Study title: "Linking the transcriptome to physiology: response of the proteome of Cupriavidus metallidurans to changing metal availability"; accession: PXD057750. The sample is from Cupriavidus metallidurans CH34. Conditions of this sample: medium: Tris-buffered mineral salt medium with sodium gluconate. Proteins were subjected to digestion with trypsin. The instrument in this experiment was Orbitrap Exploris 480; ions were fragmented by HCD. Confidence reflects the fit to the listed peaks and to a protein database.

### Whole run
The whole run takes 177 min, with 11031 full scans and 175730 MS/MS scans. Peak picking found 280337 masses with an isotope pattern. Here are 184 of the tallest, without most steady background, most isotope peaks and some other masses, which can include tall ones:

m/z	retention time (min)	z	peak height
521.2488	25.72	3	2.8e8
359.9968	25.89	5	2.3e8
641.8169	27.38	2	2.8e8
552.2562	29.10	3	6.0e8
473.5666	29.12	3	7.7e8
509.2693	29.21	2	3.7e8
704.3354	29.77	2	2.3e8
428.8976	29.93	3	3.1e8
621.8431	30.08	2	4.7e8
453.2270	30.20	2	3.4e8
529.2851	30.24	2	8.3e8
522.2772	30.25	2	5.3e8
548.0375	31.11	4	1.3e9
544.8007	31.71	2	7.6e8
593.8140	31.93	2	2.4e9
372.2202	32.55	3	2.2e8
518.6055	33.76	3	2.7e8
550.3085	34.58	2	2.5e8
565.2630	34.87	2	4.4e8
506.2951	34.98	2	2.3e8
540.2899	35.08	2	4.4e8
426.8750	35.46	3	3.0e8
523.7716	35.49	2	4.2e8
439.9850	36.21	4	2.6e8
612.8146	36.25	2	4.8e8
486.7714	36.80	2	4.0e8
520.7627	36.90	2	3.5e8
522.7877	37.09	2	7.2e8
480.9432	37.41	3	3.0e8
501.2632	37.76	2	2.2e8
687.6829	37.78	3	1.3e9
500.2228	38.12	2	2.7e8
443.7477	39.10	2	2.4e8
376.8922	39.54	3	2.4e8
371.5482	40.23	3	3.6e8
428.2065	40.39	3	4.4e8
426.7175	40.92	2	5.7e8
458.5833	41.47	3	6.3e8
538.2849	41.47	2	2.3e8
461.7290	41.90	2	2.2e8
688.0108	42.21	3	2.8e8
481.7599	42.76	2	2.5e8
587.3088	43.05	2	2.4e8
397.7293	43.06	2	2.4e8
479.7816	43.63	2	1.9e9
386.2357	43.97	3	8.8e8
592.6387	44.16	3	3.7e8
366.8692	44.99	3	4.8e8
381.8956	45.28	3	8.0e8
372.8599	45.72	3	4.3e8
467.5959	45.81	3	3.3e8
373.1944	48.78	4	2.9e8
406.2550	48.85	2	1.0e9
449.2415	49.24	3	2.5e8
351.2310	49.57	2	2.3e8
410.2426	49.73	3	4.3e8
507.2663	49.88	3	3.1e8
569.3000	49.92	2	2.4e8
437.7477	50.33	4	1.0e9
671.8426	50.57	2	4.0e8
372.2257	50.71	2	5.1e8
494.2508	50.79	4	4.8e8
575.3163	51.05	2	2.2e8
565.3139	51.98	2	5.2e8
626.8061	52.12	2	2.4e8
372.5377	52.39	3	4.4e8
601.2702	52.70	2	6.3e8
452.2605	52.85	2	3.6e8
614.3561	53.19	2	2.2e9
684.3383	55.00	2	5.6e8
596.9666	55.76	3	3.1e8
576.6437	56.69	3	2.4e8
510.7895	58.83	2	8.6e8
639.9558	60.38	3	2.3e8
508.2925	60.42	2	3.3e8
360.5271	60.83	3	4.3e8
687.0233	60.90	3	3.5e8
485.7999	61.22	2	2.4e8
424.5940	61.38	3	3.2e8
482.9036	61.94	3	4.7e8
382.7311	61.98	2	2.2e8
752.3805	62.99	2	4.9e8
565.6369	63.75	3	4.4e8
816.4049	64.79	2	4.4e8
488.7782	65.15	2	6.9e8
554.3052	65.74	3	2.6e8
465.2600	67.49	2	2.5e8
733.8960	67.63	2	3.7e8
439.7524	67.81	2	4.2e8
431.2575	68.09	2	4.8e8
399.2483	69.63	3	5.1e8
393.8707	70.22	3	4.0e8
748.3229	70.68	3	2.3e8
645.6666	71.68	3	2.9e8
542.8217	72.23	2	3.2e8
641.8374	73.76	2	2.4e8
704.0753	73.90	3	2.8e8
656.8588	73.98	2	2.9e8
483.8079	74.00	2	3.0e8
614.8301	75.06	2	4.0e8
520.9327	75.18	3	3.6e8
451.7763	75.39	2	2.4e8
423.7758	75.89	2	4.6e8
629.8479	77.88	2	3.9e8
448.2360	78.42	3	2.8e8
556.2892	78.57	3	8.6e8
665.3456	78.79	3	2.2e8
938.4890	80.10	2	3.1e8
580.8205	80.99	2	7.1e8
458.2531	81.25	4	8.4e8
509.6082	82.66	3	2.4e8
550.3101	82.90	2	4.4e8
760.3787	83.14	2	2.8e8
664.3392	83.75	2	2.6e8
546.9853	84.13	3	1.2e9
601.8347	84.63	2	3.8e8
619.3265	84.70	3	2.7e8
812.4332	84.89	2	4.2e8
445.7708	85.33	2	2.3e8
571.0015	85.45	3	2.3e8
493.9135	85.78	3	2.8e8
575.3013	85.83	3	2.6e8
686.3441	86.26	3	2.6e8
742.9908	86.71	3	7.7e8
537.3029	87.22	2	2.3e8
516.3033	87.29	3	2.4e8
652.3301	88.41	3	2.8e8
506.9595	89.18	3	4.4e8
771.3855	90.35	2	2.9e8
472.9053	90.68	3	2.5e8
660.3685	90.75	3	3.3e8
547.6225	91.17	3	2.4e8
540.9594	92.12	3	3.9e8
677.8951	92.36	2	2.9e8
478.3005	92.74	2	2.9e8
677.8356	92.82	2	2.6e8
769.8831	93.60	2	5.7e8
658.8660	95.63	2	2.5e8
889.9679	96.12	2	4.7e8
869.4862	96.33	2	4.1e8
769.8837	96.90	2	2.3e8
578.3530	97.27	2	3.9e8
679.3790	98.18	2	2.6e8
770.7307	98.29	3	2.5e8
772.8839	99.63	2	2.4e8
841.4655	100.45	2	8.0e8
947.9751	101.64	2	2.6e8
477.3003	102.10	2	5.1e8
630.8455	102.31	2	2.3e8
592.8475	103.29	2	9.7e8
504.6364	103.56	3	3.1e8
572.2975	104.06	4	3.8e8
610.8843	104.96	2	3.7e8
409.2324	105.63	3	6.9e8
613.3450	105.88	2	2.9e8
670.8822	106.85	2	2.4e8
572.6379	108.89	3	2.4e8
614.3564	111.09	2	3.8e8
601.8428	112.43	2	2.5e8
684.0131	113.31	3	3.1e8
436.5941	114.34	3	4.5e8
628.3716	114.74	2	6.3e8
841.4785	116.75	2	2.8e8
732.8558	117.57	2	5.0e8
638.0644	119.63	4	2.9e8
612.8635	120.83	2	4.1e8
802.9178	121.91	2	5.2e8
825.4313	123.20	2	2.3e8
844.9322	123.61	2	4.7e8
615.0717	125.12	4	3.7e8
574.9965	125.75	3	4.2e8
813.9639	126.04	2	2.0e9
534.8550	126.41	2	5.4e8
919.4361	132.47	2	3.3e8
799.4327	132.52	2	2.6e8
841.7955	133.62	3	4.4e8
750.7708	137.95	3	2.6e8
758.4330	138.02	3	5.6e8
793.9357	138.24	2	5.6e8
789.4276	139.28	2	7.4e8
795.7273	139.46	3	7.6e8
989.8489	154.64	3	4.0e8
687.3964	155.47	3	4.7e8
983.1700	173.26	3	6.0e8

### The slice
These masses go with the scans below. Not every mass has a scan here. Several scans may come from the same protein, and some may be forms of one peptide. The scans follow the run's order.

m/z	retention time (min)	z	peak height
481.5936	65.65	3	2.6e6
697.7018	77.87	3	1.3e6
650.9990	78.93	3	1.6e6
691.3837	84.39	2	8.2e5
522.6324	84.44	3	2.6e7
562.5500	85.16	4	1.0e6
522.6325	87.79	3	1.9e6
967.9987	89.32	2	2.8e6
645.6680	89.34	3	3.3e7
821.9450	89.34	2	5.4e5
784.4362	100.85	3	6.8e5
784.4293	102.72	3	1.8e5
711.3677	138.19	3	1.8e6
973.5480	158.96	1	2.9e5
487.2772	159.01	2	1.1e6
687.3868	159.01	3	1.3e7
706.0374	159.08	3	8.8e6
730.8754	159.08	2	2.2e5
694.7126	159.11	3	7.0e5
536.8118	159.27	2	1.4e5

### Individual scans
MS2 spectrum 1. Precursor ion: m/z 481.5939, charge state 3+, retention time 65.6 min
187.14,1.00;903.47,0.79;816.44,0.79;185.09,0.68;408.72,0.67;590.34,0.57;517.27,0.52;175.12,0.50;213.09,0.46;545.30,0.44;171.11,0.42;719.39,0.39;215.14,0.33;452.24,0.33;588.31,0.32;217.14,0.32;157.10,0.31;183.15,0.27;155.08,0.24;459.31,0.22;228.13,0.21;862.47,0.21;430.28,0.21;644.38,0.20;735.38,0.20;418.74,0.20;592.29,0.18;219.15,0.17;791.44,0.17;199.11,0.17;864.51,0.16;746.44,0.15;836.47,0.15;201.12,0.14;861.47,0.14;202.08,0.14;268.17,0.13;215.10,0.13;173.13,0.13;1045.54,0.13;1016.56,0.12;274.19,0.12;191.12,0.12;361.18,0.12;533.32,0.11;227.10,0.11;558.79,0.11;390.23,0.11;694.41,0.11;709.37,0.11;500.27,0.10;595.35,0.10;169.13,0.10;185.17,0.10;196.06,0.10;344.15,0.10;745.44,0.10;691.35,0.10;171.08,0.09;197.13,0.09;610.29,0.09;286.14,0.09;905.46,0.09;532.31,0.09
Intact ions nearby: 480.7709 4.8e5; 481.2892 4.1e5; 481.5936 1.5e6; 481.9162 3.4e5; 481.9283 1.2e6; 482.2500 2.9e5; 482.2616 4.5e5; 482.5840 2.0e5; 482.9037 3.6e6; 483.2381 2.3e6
Putative IDs:
- DPITISPEMK[Carbamidomethyl]VR, probability 0.75
From: Inosine-5'-monophosphate dehydrogenase (guaB, Q1LND2), if the peptide is right
Ion assignments:
175.12,y1
185.09,a2
213.09,b2
274.19,y2
408.72,y6^2+
452.24,y7^2+
459.31,y3
500.27,y8-NH3^2+
590.34,y4
719.39,y5
816.44,y6
903.47,y7
1016.56,y8

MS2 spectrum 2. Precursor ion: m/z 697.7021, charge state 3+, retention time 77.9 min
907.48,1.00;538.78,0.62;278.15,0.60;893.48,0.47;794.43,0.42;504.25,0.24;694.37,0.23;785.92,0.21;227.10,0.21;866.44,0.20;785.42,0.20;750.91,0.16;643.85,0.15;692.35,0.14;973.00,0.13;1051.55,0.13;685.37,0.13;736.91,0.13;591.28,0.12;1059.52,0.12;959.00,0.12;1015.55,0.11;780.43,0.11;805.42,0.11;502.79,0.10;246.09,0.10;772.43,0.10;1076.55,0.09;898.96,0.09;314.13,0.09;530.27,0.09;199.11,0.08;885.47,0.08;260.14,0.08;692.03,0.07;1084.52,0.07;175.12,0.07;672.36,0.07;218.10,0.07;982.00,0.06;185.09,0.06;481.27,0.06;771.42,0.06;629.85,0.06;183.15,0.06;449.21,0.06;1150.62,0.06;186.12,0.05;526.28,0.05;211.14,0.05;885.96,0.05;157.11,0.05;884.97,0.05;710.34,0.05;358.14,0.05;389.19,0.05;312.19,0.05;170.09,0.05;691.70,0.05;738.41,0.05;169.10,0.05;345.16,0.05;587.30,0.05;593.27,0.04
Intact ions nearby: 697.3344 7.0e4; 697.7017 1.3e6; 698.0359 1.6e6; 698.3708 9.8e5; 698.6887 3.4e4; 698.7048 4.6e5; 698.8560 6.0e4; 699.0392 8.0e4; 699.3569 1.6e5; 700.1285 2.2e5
Putative IDs:
- RYESGVLRDPITISPEMK, probability 0.99
From: Inosine-5'-monophosphate dehydrogenase (guaB, Q1LND2)
Ion assignments:
183.15,PI-CO internal
185.09,SP internal
199.11,PE-CO internal
211.14,PI internal
227.10,PE internal
260.14,y2-H2O
278.15,y2
312.19,PIT internal
314.13,SPE internal
358.14,PEM internal
389.19,y3-H2O
449.21,b3
481.27,b8^2+
504.25,y4
530.27,b9-NH3^2+
538.78,b9^2+
587.30,b10^2+
591.28,y5
593.27,b5
643.85,b11^2+
685.37,b12-H2O^2+
691.70,p-H2O^3+
692.03,p-NH3^3+
694.37,b12^2+
750.91,b13^2+
785.42,b14-H2O^2+
785.92,b14-H2O^2+ iso1
794.43,b14^2+
805.42,b7
898.96,b16-NH3^2+
907.48,b16^2+
959.00,y17-H2O^2+
973.00,b17^2+
1015.55,y9
1059.52,b9-NH3
1076.55,b9

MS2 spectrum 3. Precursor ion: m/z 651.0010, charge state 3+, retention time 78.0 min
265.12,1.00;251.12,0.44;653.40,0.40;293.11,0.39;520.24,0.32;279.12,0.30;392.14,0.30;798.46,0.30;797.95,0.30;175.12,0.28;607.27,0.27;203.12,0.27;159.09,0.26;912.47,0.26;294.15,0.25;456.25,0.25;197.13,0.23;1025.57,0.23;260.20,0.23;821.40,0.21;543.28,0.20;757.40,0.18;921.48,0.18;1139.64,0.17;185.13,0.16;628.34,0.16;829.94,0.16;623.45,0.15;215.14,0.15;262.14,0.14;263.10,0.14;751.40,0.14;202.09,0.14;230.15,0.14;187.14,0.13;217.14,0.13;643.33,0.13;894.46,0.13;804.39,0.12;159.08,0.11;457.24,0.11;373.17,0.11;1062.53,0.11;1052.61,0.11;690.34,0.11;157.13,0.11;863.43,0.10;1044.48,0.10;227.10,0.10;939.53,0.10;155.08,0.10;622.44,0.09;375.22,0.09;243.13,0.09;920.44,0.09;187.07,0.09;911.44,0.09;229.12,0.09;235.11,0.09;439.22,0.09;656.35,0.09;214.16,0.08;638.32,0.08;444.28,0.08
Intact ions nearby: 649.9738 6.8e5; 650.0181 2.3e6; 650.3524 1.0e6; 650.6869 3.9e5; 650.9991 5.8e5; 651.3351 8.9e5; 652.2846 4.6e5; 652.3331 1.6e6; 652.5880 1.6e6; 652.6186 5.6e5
Putative IDs:
- YESGVLRDPITISPEM[Oxidation]K, probability 0.90
From: Inosine-5'-monophosphate dehydrogenase (guaB, Q1LND2)
Ion assignments:
230.15,y2-CH4SO
265.12,a2
293.11,b2
294.15,y2
373.17,ESGV internal
520.24,y4
543.28,y5-CH4SO
607.27,y5
643.33,y11-NH3^2+
797.95,y15-CH4SO^2+
821.40,y7
829.94,y15^2+
894.46,y16^2+
920.44,b8

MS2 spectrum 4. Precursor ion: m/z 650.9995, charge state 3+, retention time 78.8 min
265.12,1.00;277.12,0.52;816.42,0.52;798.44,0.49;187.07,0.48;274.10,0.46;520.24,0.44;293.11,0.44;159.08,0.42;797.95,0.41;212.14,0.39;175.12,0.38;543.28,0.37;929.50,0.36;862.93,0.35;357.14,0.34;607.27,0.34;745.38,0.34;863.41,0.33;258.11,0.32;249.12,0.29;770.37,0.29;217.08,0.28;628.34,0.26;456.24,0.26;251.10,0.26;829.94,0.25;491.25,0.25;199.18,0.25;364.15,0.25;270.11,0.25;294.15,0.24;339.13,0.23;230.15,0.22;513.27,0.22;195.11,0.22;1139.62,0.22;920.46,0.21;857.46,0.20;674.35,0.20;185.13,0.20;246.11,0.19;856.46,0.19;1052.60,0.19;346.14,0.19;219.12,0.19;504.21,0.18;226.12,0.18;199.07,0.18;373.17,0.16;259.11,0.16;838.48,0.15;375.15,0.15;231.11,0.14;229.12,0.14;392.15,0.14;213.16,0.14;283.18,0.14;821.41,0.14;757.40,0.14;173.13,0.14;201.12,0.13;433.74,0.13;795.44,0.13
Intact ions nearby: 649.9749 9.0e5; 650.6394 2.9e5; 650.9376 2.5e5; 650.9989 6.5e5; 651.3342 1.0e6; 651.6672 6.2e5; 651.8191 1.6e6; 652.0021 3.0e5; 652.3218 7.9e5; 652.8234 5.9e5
The same precursor as scan 3. The peaks in common include scan 3's b2, b8, y2, y4, y5, y7 and y15^2+.
Putative IDs:
- YESGVLRDPITISPEM[Oxidation]K, probability 0.90
From: Inosine-5'-monophosphate dehydrogenase (guaB, Q1LND2)
Ion assignments:
230.15,y2-CH4SO
265.12,a2
274.10,ESG internal
277.12,y2-NH3
293.11,b2
294.15,y2
373.17,ESGV internal
456.24,y4-CH4SO
520.24,y4
543.28,y5-CH4SO
607.27,y5
797.95,y15-CH4SO^2+
798.44,y15-CH4SO^2+ iso1
821.41,y7
829.94,y15^2+
920.46,b8

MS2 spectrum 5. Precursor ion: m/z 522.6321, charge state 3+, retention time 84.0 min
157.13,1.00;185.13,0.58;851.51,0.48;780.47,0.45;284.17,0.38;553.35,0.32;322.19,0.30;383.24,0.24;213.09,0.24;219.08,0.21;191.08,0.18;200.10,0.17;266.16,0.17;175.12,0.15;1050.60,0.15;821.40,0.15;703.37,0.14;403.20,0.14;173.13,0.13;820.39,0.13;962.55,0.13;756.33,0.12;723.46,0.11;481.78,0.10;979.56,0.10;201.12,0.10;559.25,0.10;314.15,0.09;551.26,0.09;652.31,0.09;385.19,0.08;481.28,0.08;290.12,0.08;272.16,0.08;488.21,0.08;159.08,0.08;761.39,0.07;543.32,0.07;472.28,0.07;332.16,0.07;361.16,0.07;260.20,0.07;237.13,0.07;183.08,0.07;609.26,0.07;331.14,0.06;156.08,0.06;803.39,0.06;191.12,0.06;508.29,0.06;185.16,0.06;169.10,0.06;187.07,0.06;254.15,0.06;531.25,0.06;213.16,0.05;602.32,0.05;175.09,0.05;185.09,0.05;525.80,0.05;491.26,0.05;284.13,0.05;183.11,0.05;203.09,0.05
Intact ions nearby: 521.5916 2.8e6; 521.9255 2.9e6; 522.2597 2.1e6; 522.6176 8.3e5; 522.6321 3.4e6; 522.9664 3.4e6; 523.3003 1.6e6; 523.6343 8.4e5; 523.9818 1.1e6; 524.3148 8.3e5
Putative IDs:
- LAISMAQAGGIGIVHK, probability 0.99
From: Inosine-5'-monophosphate dehydrogenase (guaB, Q1LND2)
Ion assignments:
157.13,a2
173.13,IS-CO internal
175.09,MA-CO internal
183.11,IS-H2O internal
185.13,b2
185.16,IV-CO internal
191.08,SM-CO internal
200.10,AQ internal
201.12,IS internal
203.09,MA internal
213.16,IV internal
219.08,SM internal
237.13,VH internal
254.15,AIS-H2O internal
266.16,y2-H2O
272.16,AIS internal
284.17,y2
290.12,SMA internal
314.15,ISM-H2O internal
331.14,MAQ internal
332.16,ISM internal
383.24,y3
403.20,AISM internal
481.78,y10-NH3^2+
525.80,y11^2+
553.35,y5
723.46,y7
780.47,y8
851.51,y9
962.55,y10-NH3
979.56,y10
1050.60,y11

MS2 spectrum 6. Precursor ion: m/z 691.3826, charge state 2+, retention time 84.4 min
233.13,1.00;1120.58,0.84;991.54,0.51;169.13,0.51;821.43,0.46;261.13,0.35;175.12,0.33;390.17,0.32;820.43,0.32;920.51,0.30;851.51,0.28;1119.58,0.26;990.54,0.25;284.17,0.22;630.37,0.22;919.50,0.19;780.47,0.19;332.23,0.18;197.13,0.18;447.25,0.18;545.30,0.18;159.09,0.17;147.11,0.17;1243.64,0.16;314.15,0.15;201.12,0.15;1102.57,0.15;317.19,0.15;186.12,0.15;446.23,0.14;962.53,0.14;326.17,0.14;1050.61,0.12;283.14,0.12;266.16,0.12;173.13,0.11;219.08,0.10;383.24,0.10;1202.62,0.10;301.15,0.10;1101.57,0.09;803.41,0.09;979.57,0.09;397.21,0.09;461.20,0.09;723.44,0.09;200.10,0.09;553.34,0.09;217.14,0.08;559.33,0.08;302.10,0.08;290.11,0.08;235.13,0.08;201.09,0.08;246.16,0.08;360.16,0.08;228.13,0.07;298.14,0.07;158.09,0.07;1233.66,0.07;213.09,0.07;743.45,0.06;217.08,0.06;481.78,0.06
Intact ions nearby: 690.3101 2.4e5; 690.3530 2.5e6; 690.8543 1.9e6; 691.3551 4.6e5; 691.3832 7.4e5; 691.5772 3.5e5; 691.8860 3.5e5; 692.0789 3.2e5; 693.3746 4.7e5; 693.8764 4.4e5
Against scan 5, this peptide measures about 184.12 Da lighter. Shared peaks include scan 5's y2, y3, y5, y8, y9, y10 and y11.
Putative IDs:
- ISMAQAGGIGIVHK, probability 0.99
From: Inosine-5'-monophosphate dehydrogenase (guaB, Q1LND2)
Ion assignments:
147.11,y1
173.13,a2
201.12,b2
266.16,y2-H2O
284.17,y2
314.15,b3-H2O
383.24,y3
481.78,y10-NH3^2+
553.34,y5
780.47,y8
851.51,y9
979.57,y10
1050.61,y11

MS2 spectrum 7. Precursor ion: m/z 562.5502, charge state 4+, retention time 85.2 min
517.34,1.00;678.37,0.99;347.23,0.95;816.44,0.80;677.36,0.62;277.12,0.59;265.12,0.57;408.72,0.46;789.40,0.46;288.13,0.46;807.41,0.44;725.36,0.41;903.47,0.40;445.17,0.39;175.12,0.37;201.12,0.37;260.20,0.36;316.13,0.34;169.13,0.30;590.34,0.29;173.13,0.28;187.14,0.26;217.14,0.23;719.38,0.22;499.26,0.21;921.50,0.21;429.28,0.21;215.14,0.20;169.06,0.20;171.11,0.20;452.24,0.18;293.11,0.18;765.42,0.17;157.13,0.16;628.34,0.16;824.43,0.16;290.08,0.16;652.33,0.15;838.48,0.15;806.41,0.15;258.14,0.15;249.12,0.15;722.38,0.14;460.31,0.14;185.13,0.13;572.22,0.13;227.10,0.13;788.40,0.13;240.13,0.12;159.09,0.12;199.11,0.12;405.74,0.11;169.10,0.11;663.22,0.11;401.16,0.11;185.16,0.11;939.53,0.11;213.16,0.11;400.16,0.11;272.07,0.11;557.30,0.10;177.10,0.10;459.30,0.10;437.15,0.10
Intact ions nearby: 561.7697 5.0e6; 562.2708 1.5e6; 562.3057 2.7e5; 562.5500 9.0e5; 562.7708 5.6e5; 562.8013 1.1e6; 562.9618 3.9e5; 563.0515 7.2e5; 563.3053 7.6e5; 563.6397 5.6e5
Putative IDs:
- YESGVLRDPITISPEMK[Carbamidomethyl]VR, probability 0.40
From: Inosine-5'-monophosphate dehydrogenase (guaB, Q1LND2), if the peptide is right
Ion assignments:
175.12,y1
265.12,a2
293.11,b2
408.72,y6^2+
452.24,y7^2+
459.30,y3
590.34,y4
719.38,y5
788.40,b7-NH3
816.44,y6
903.47,y7

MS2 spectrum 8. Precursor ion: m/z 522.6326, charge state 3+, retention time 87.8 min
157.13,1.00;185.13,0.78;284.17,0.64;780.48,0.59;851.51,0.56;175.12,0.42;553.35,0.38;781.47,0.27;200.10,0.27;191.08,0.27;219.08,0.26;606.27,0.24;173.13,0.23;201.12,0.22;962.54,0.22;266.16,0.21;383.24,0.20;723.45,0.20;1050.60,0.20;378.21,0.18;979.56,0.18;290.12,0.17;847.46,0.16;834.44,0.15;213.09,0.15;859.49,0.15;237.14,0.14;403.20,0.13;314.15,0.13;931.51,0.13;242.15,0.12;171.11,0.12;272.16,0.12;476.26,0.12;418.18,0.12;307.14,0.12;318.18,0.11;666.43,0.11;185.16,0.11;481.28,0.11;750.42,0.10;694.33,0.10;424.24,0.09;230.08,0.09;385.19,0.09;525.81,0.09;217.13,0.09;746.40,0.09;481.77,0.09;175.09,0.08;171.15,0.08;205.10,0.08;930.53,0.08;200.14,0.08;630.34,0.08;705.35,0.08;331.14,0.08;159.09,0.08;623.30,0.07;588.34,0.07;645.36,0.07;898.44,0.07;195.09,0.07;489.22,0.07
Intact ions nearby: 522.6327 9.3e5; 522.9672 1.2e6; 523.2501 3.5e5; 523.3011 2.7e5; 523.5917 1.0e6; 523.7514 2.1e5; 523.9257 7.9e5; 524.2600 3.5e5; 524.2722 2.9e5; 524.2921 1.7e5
Same precursor as scan 5, but 4 min later. Shared peaks include that scan's y3, y5, y7, y8, y9, y10, y11 and y11^2+.
Putative IDs:
- LAISMAQAGGIGIVHK, probability 0.99
From: Inosine-5'-monophosphate dehydrogenase (guaB, Q1LND2)
Ion assignments:
157.13,a2
171.11,GI internal
173.13,IS-CO internal
185.13,b2
191.08,SM-CO internal
200.10,AQ internal
201.12,IS internal
219.08,SM internal
237.14,VH internal
266.16,y2-H2O
272.16,AIS internal
284.17,y2
290.12,SMA internal
331.14,MAQ internal
383.24,y3
403.20,AISM internal
418.18,SMAQ internal
481.77,y10-NH3^2+
525.81,y11^2+
553.35,y5
666.43,y6
723.45,y7
780.48,y8
851.51,y9
962.54,y10-NH3
979.56,y10
1050.60,y11

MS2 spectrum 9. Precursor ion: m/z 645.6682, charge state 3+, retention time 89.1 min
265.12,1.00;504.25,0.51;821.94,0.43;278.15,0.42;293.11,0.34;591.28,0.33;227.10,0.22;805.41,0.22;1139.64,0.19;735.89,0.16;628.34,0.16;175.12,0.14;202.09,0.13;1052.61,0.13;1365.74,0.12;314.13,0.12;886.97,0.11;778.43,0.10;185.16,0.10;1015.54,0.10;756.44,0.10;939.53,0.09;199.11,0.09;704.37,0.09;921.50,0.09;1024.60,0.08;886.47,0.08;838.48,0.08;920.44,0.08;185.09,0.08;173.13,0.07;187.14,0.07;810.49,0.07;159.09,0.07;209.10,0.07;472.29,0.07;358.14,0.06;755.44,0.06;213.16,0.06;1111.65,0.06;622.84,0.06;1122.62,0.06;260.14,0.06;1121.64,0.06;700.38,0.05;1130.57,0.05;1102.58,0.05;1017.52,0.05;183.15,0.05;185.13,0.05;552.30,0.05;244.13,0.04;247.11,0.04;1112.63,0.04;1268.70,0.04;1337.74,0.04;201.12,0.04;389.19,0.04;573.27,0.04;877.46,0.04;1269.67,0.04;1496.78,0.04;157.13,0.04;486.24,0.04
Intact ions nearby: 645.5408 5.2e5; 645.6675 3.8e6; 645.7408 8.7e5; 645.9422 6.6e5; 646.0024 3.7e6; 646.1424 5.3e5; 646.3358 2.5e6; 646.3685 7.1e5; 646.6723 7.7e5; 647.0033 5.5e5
Relative to scan 4, the neutral mass is about 15.99 Da lighter. Shared peaks include scan 4's b2 and b8. Moved by the same mass, divided by the ion's charge: scan 4's y2 to 278.15, y4 to 504.25, y5 to 591.28, y15^2+ to 821.94.
Putative IDs:
- YESGVLRDPITISPEMK, probability 0.99
From: Inosine-5'-monophosphate dehydrogenase (guaB, Q1LND2)
Ion assignments:
173.13,IS-CO internal
185.09,SP internal
185.16,VL-CO internal
199.11,PE-CO internal
201.12,IS internal
213.16,VL internal
227.10,PE internal
244.13,SGV internal
260.14,y2-H2O
265.12,a2
278.15,y2
293.11,b2
314.13,SPE internal
358.14,PEM internal
389.19,y3-H2O
486.24,y4-H2O
504.25,y4
573.27,y5-H2O
591.28,y5
700.38,y12^2+
704.37,y6
778.43,y14^2+
805.41,b7
821.94,y15^2+
877.46,y16-H2O^2+
886.47,y16^2+
886.97,y16^2+ iso1
920.44,b8
1015.54,y9
1130.57,b10
1269.67,y11-NH3

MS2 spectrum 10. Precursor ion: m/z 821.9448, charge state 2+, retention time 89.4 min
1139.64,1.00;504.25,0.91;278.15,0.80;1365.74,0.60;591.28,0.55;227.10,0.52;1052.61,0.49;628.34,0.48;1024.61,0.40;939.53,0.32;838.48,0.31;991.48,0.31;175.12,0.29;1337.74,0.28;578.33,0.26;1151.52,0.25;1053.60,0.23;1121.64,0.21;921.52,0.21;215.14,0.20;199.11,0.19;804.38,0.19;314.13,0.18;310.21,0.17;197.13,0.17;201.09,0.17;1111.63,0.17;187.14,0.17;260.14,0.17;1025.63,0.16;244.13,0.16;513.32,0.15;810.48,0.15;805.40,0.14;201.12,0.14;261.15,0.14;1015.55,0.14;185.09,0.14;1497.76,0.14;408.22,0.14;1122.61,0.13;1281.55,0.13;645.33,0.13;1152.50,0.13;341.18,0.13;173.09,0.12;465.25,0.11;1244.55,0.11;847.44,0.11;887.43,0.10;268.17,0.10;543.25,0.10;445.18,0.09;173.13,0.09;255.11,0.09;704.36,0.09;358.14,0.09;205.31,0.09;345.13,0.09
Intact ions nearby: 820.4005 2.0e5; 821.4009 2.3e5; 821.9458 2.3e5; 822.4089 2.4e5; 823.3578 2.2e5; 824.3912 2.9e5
Relative to scan 9, the neutral mass is about 292.11 Da lighter. The two peak together, so the shorter may have broken off the longer in the ion source. The peaks in common include scan 9's y2, y4, y5, y6 and y9. Shifted by that mass: that scan's b8 to 628.34 (b6 here), b10 to 838.48 (b8 here).
Putative IDs:
- SGVLRDPITISPEMK, probability 0.99
From: Inosine-5'-monophosphate dehydrogenase (guaB, Q1LND2)
Ion assignments:
173.13,IS-CO internal
185.09,SP internal
187.14,IT-CO internal
197.13,IT-H2O internal
199.11,PE-CO internal
201.12,IS internal
215.14,IT internal
227.10,PE internal
244.13,b3
260.14,y2-H2O
278.15,y2
314.13,SPE internal
358.14,PEM internal
445.18,SPEM internal
504.25,y4
513.32,b5
591.28,y5
628.34,b6
704.36,y6
805.40,y7
810.48,a8
838.48,b8
921.52,b9-H2O
939.53,b9
1015.55,y9
1024.61,a10
1052.61,b10
1121.64,b11-H2O
1122.61,b11-NH3
1139.64,b11
1337.74,a13
1365.74,b13

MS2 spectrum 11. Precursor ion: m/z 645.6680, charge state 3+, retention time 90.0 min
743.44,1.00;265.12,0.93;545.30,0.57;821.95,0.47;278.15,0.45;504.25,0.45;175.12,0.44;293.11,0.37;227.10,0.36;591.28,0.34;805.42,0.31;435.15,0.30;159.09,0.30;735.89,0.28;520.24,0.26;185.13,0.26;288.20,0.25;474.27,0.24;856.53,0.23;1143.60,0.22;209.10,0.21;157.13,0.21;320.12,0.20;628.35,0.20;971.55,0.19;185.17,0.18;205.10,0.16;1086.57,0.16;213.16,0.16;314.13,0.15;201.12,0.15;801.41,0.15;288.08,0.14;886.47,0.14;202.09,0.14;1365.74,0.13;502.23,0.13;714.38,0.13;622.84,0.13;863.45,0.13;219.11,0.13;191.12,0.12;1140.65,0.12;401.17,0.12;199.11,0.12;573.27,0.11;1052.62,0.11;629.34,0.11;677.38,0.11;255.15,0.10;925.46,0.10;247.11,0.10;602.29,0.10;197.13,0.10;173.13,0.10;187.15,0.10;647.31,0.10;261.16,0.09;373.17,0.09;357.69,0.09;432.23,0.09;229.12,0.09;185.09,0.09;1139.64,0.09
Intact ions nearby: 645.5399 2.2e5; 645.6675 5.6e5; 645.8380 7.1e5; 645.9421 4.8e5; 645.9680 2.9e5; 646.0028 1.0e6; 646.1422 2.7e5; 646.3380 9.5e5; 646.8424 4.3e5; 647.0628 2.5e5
The same precursor as scan 9. Shared peaks include that scan's b2, b7, y2, y4, y5, y15^2+ and y16^2+.
Putative IDs:
- YESGVLRDPITISPEMK, probability 0.90
From: Inosine-5'-monophosphate dehydrogenase (guaB, Q1LND2)
Ion assignments:
265.12,a2
278.15,y2
293.11,b2
314.13,SPE internal
373.17,ESGV internal
504.25,y4
573.27,y5-H2O
591.28,y5
805.42,b7
821.95,y15^2+
886.47,y16^2+
Probable co-eluting peptide: FGDDLVVAGELR (2+), giving y1 175.12, b2 205.10, y2 288.20, b3 320.12, b4 435.15, y4 474.27, y5 545.30, y7 743.44, y8 856.53, y9 971.55, y10 1086.57, y11 1143.60

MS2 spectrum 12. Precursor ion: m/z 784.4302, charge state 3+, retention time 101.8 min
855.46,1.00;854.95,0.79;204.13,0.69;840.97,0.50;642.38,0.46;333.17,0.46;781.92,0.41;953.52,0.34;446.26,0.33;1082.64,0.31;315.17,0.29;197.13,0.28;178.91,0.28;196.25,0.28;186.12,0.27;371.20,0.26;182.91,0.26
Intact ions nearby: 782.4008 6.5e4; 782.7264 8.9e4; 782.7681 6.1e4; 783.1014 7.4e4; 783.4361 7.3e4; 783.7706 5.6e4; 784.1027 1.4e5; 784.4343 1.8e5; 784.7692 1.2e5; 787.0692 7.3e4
Putative IDs:
- VRDVIALSQQ[Deamidated]HGISGFPVLEGK, probability 0.45
- VRDVIALSQ[Deamidated]QHGISGFPVLEGK, probability 0.35
From: Inosine-5'-monophosphate dehydrogenase (guaB, Q1LND2), if the peptide is right
Ion assignments, assuming the first:
186.12,y2-H2O
197.13,PV internal
204.13,y2
315.17,y3-H2O
333.17,y3
371.20,b3
446.26,y4
642.38,y6
781.92,b15^2+
855.46,b16^2+
953.52,b18^2+

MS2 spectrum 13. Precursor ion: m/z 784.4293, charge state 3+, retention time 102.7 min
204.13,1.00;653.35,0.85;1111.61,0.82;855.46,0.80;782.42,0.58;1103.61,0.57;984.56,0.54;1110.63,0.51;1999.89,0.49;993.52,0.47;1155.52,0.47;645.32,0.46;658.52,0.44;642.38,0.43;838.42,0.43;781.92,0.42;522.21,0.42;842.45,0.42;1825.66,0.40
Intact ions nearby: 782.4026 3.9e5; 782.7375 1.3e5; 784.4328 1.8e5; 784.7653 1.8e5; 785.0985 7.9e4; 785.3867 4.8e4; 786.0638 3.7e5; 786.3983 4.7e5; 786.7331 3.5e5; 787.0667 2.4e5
Putative IDs:
- VRDVIALSQ[Deamidated]QHGISGFPVLEGK, probability 0.45
- VRDVIALSQQ[Deamidated]HGISGFPVLEGK, probability 0.40
From: Inosine-5'-monophosphate dehydrogenase (guaB, Q1LND2)
Ion assignments, assuming the first:
204.13,y2
642.38,y6
653.35,b12^2+
781.92,b15^2+
782.42,b15^2+ iso1
855.46,b16^2+
1103.61,y11
1111.61,b10

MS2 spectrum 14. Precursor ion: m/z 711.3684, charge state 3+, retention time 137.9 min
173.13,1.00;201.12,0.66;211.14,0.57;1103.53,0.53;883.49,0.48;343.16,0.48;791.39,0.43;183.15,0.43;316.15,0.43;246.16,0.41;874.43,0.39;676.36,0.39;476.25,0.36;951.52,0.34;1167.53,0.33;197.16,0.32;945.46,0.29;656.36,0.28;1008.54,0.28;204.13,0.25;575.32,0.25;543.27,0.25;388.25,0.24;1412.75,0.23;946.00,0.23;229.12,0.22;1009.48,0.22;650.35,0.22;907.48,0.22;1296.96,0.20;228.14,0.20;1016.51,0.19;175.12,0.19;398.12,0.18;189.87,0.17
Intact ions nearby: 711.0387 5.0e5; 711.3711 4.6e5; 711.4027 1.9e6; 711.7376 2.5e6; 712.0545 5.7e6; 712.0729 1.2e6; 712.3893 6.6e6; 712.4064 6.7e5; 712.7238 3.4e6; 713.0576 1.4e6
Putative IDs:
- SIDLNIPLVSAAM[Oxidation]DTVTEAR, probability 0.99
From: Inosine-5'-monophosphate dehydrogenase (guaB, Q1LND2)
Ion assignments:
173.13,a2
175.12,y1
183.15,IP-CO internal
201.12,b2
211.14,IP internal
228.14,LN internal
229.12,ID internal
246.16,y2
316.15,b3
343.16,DLN internal
476.25,y4
543.27,b5
575.32,y5
656.36,b6
676.36,y6
791.39,y7
874.43,y8-CH4SO
945.46,y9-CH4SO
1103.53,y11-CH4SO
1167.53,y11

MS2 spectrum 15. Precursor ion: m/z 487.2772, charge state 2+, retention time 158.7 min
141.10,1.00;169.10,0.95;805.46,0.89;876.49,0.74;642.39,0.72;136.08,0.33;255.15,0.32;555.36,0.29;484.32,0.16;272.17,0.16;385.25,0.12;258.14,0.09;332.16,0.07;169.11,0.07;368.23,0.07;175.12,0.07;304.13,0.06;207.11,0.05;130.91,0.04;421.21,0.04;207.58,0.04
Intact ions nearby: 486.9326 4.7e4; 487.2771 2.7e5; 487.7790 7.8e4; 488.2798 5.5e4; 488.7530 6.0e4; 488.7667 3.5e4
Putative IDs:
- PAYSAVLPR, probability 0.99
From: Inosine-5'-monophosphate dehydrogenase (guaB, Q1LND2)
Ion assignments:
136.08,immonium Y
141.10,a2
169.10,b2
175.12,y1
255.15,y2-NH3
258.14,SAV internal
272.17,y2
332.16,b3
368.23,y3-NH3
385.25,y3
421.21,YSAV internal
484.32,y4
555.36,y5
642.39,y6
805.46,y7
876.49,y8

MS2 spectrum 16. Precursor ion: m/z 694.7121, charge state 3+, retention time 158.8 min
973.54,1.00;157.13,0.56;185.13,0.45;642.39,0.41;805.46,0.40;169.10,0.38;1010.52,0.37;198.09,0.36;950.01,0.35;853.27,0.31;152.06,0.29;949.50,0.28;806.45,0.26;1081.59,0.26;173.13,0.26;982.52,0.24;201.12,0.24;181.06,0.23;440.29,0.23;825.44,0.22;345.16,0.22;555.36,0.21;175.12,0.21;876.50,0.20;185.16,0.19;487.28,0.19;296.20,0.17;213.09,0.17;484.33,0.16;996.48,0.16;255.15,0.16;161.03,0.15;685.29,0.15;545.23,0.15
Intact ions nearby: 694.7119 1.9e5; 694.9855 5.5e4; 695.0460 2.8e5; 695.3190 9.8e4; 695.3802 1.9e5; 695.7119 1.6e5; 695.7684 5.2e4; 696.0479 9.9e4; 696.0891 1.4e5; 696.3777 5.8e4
Against scan 15, the neutral mass is about 1108.57 Da heavier. The peaks in common include that scan's y1, y4, y5, y6, y7 and y8.
Putative IDs:
- ALTFDDVLLVPAYSAVLPR with a sodium ion in place of a proton (+21.982 Da); the site is not settled, probability 0.90
From: Inosine-5'-monophosphate dehydrogenase (guaB, Q1LND2)
Ion assignments:
157.13,a2
169.10,PA internal
175.12,y1
185.13,b2
255.15,y2-NH3
484.33,y4
487.28,y9^2+
555.36,y5
642.39,y6
685.29,b6
805.46,y7
825.44,y15^2+
876.50,y8
949.50,y17^2+
950.01,y17^2+ iso1
973.54,y9
982.52,a9
1010.52,b9

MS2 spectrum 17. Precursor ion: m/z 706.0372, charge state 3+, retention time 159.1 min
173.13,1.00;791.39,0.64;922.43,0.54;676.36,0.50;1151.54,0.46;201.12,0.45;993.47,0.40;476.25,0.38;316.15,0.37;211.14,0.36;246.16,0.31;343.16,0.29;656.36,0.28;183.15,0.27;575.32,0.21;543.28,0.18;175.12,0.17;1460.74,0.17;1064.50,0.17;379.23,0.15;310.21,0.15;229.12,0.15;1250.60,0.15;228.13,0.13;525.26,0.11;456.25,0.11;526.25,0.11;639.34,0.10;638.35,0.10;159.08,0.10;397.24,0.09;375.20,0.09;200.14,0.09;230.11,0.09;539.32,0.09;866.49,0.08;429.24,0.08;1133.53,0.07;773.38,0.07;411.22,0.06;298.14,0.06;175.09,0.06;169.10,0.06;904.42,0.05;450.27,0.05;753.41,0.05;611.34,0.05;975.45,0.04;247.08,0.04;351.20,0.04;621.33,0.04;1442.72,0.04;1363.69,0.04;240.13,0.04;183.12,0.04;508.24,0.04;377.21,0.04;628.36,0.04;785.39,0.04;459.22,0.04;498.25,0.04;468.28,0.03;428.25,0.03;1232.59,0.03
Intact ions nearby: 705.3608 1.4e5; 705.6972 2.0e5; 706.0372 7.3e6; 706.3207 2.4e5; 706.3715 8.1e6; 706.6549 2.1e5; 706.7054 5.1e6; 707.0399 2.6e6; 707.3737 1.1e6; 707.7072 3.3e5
Compared with scan 14, the neutral mass is about 15.99 Da lighter. Recurring here: scan 14's b5, b6, y1, y2, y4, y5, y6 and y7. Shifted by that mass: that scan's y11 to 1151.54.
Putative IDs:
- SIDLNIPLVSAAMDTVTEAR, probability 0.99
From: Inosine-5'-monophosphate dehydrogenase (guaB, Q1LND2)
Ion assignments:
159.08,SA internal
173.13,a2
175.12,y1
183.12,b2-H2O
183.15,IP-CO internal
200.14,LN-CO internal
201.12,b2
211.14,IP internal
228.13,LN internal
229.12,ID internal
230.11,y4-NH3^2+
246.16,y2
247.08,MD internal
298.14,b3-H2O
310.21,PLV internal
316.15,b3
343.16,DLN internal
375.20,y3
397.24,PLVS internal
411.22,b4-H2O
429.24,b4
456.25,IDLN internal
459.22,y4-NH3
468.28,PLVSA internal
476.25,y4
525.26,b5-H2O
526.25,b5-NH3
539.32,PLVSAA internal
543.28,b5
575.32,y5
628.36,a6
638.35,b6-H2O
639.34,b6-NH3
656.36,b6
676.36,y6
753.41,b7
773.38,y7-H2O
791.39,y7
866.49,b8
904.42,y8-H2O
922.43,y8
975.45,y9-H2O
993.47,y9
1064.50,y10
1133.53,y11-H2O
1151.54,y11
1232.59,y12-H2O
1250.60,y12
1363.69,y13
1442.72,y14-H2O
1460.74,y14

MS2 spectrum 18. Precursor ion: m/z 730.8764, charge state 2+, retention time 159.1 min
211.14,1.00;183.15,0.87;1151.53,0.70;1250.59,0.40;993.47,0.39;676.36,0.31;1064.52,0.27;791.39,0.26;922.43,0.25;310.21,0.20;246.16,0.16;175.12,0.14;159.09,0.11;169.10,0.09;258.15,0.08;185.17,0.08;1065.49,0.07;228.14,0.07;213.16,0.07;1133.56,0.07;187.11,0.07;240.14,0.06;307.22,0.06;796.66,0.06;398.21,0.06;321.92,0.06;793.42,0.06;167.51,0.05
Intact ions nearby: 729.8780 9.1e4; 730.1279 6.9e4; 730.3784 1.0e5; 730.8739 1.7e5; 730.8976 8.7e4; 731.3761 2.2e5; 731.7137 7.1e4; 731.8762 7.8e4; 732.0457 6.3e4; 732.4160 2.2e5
Relative to scan 17, the neutral mass is about 655.35 Da lighter. The two peak together, so the shorter may have broken off the longer in the ion source. The peaks in common include that scan's y2, y6, y7, y8, y9, y10, y11 and y12. Moved by the same mass: scan 17's b8 to 211.14 (b2 here).
Putative IDs:
- PLVSAAMDTVTEAR, probability 0.99
From: Inosine-5'-monophosphate dehydrogenase (guaB, Q1LND2)
Ion assignments:
169.10,VS-H2O internal
175.12,y1
183.15,a2
185.17,LV-CO internal
187.11,VS internal
211.14,b2
213.16,LV internal
246.16,y2
258.15,VSA internal
310.21,b3
676.36,y6
791.39,y7
922.43,y8
993.47,y9
1064.52,y10
1151.53,y11
1250.59,y12

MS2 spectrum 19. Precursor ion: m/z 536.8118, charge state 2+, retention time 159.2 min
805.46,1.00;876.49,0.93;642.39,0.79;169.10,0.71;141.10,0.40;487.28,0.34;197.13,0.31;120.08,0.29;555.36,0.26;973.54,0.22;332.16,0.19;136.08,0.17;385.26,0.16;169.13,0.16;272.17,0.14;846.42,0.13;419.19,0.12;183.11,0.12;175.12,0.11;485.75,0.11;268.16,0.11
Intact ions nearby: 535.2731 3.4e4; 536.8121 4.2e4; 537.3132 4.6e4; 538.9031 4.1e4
Compared with scan 15, the neutral mass is about 99.07 Da heavier. Shared peaks include that scan's y1, y2, y3, y5, y6, y7 and y8. Shifted by that mass: that scan's b2 to 268.16 (b3 here).
Putative IDs:
- VPAYSAVLPR, probability 0.99
From: Inosine-5'-monophosphate dehydrogenase (guaB, Q1LND2)
Ion assignments:
136.08,immonium Y
141.10,PA-CO internal
169.10,PA internal
169.13,a2
175.12,y1
197.13,b2
268.16,b3
272.17,y2
332.16,PAY internal
385.26,y3
419.19,PAYS internal
487.28,y9^2+
555.36,y5
642.39,y6
805.46,y7
876.49,y8
973.54,y9

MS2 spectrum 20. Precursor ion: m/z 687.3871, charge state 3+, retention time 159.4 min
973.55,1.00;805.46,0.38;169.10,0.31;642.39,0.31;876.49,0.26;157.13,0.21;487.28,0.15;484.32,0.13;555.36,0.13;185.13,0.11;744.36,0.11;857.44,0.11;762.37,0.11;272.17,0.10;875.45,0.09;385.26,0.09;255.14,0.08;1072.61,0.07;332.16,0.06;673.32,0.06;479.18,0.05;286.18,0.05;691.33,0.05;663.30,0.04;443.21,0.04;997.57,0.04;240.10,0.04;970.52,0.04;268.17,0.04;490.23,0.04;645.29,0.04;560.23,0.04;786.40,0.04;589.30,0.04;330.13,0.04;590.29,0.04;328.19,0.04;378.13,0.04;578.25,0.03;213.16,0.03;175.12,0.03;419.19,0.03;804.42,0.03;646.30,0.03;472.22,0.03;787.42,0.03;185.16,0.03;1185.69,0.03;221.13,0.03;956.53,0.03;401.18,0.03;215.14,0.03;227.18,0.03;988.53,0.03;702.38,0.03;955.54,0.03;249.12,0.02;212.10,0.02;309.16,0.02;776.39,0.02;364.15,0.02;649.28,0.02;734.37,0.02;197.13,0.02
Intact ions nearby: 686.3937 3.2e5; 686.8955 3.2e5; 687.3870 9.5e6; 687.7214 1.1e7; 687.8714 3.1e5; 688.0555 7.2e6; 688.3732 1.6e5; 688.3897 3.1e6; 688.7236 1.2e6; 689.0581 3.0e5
Relative to scan 16, this peptide measures about 21.97 Da lighter. The peaks in common include scan 16's y1, y4, y5, y6, y7, y8, y9 and y9^2+. Shifted by that mass: that scan's b9 to 988.53.
Putative IDs:
- ALTFDDVLLVPAYSAVLPR, probability 0.99
From: Inosine-5'-monophosphate dehydrogenase (guaB, Q1LND2)
Ion assignments:
157.13,a2
169.10,PA internal
175.12,y1
185.13,b2
185.16,VL-CO internal
197.13,VP internal
213.16,VL internal
215.14,LT internal
221.13,TF-CO internal
227.18,LL internal
249.12,TF internal
255.14,y2-NH3
268.17,b3-H2O
272.17,y2
286.18,b3
328.19,DVL internal
330.13,DDV internal
332.16,PAY internal
364.15,TFD internal
378.13,FDD internal
385.26,y3
419.19,PAYS internal
443.21,DDVL internal
479.18,TFDD internal
484.32,y4
487.28,y9^2+
490.23,PAYSA internal
555.36,y5
589.30,PAYSAV internal
642.39,y6
645.29,b6-H2O
663.30,b6
734.37,a7
744.36,b7-H2O
762.37,b7
805.46,y7
857.44,b8-H2O
875.45,b8
876.49,y8
955.54,y9-H2O
970.52,b9-H2O
973.55,y9
988.53,b9
1072.61,y10
1185.69,y11

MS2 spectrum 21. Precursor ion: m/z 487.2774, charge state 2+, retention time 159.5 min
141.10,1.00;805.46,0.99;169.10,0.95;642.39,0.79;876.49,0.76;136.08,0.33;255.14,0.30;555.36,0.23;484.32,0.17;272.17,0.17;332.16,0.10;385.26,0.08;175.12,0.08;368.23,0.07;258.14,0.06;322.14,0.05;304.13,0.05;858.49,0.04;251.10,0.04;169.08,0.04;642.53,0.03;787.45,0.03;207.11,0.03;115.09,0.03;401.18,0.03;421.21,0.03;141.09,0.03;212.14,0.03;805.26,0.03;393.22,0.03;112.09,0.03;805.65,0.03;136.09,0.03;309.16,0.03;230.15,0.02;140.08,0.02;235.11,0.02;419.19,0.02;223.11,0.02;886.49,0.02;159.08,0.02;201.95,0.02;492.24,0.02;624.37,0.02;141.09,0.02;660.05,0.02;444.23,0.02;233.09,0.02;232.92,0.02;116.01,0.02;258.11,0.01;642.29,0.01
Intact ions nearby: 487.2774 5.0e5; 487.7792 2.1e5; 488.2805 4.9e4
Same precursor as scan 15. Recurring here: that scan's y1, y2, y3, y4, y5, y6, y7 and y8.
Putative IDs:
- PAYSAVLPR, probability 0.99
From: Inosine-5'-monophosphate dehydrogenase (guaB, Q1LND2)
Ion assignments:
112.09,immonium R-NH3
136.08,immonium Y
141.10,a2
159.08,SA internal
169.10,b2
175.12,y1
207.11,AY-CO internal
223.11,YS-CO internal
233.09,YS-H2O internal
235.11,AY internal
251.10,YS internal
255.14,y2-NH3
258.14,SAV internal
272.17,y2
304.13,AYS-H2O internal
322.14,AYS internal
332.16,b3
368.23,y3-NH3
385.26,y3
401.18,b4-H2O
419.19,b4
421.21,YSAV internal
484.32,y4
555.36,y5
642.39,y6
787.45,y7-H2O
805.46,y7
858.49,y8-H2O
876.49,y8

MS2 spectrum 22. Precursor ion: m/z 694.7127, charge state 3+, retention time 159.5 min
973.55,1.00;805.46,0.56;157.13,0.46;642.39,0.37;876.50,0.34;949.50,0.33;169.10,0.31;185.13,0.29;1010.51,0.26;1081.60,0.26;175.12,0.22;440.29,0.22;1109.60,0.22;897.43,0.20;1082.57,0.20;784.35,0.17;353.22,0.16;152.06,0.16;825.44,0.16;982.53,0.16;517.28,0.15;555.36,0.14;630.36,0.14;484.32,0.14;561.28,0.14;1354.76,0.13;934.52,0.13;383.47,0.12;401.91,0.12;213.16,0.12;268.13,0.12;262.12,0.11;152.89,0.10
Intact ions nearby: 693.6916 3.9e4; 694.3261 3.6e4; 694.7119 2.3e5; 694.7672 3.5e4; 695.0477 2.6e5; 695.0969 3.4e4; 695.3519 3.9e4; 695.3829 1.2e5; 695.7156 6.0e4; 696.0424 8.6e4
The same precursor as scan 16. The peaks in common include scan 16's y4, y5, y6, y7, y8, y9, y15^2+ and y17^2+.
Putative IDs:
- ALTFDDVLLVPAYSAVLPR + a sodium ion in place of a proton (+21.982 Da) (site open), probability 0.90
From: Inosine-5'-monophosphate dehydrogenase (guaB, Q1LND2)
Ion assignments:
157.13,a2
169.10,PA internal
175.12,y1
185.13,b2
213.16,VL internal
484.32,y4
555.36,y5
642.39,y6
784.35,b7
805.46,y7
825.44,y15^2+
876.50,y8
897.43,b8
949.50,y17^2+
973.55,y9
1010.51,b9
1109.60,b10

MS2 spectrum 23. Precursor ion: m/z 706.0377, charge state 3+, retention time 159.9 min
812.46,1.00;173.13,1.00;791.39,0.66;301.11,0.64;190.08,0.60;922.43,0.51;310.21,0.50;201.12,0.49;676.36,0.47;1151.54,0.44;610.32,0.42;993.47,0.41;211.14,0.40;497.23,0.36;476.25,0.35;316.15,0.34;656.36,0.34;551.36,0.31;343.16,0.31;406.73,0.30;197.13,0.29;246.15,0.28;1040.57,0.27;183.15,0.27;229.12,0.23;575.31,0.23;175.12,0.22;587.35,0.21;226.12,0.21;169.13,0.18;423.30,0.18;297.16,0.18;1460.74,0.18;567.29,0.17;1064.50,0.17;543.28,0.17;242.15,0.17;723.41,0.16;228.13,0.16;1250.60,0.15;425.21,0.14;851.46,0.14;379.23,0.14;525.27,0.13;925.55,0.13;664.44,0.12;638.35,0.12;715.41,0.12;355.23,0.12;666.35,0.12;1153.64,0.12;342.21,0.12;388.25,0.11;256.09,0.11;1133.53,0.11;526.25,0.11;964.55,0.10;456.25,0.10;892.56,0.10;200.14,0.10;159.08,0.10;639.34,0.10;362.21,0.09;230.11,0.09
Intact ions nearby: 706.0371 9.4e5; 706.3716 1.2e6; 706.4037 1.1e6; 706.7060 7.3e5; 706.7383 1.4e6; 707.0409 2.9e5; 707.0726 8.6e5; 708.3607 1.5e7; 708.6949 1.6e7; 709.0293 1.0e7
Same precursor as scan 17. Recurring here: scan 17's y6, y7, y8, y9, y10, y11, y12 and y14.
Putative IDs:
- SIDLNIPLVSAAMDTVTEAR, probability 0.99
From: Inosine-5'-monophosphate dehydrogenase (guaB, Q1LND2)
Ion assignments:
159.08,SA internal
173.13,a2
175.12,y1
183.15,IP-CO internal
200.14,LN-CO internal
201.12,b2
211.14,IP internal
228.13,LN internal
229.12,ID internal
230.11,y4-NH3^2+
246.15,y2
310.21,PLV internal
316.15,b3
343.16,DLN internal
423.30,IPLV internal
456.25,IDLN internal
476.25,y4
497.23,y9^2+
525.27,b5-H2O
526.25,b5-NH3
543.28,b5
575.31,y5
638.35,b6-H2O
639.34,b6-NH3
656.36,b6
676.36,y6
791.39,y7
922.43,y8
993.47,y9
1064.50,y10
1133.53,y11-H2O
1151.54,y11
1250.60,y12
1460.74,y14

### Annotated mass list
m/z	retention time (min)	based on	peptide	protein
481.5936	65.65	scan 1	DPITISPEMK[Carbamidomethyl]VR (uncertain)	guaB, if the peptide is right
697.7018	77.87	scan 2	RYESGVLRDPITISPEMK	guaB
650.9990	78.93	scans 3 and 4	YESGVLRDPITISPEM[Oxidation]K	guaB
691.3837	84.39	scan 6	ISMAQAGGIGIVHK	guaB
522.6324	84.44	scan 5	LAISMAQAGGIGIVHK	guaB
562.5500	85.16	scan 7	YESGVLRDPITISPEMK[Carbamidomethyl]VR (only a guess)	guaB, if the peptide is right
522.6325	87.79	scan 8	LAISMAQAGGIGIVHK	guaB
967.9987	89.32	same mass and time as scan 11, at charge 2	YESGVLRDPITISPEMK	guaB
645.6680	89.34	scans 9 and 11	YESGVLRDPITISPEMK	guaB
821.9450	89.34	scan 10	SGVLRDPITISPEMK	guaB
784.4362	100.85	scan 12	VRDVIALSQQ[Deamidated]HGISGFPVLEGK (only a guess)	guaB, if the peptide is right
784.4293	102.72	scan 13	VRDVIALSQ[Deamidated]QHGISGFPVLEGK (site uncertain)	guaB
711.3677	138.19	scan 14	SIDLNIPLVSAAM[Oxidation]DTVTEAR	guaB
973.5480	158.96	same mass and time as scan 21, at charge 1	PAYSAVLPR	guaB
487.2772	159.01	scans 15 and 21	PAYSAVLPR	guaB
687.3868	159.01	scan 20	ALTFDDVLLVPAYSAVLPR	guaB
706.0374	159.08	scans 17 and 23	SIDLNIPLVSAAMDTVTEAR	guaB
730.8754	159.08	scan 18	PLVSAAMDTVTEAR	guaB
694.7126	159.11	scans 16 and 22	ALTFDDVLLVPAYSAVLPR and a sodium ion in place of a proton (+21.982 Da), position not fixed by the fragments	guaB
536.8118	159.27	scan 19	VPAYSAVLPR	guaB

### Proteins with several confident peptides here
- Scans 2, 3, 4, 5, 6, 8, 9, 10, 11, 13, 14, 15, 16, 17, 18, 19, 20, 21, 22 and 23: 11 peptides of Inosine-5'-monophosphate dehydrogenase (guaB, Q1LND2). These scans cover residues 7-25, 36-71 and 87-126 of its 487 residues. Scans 1, 7 and 12 may belong here too.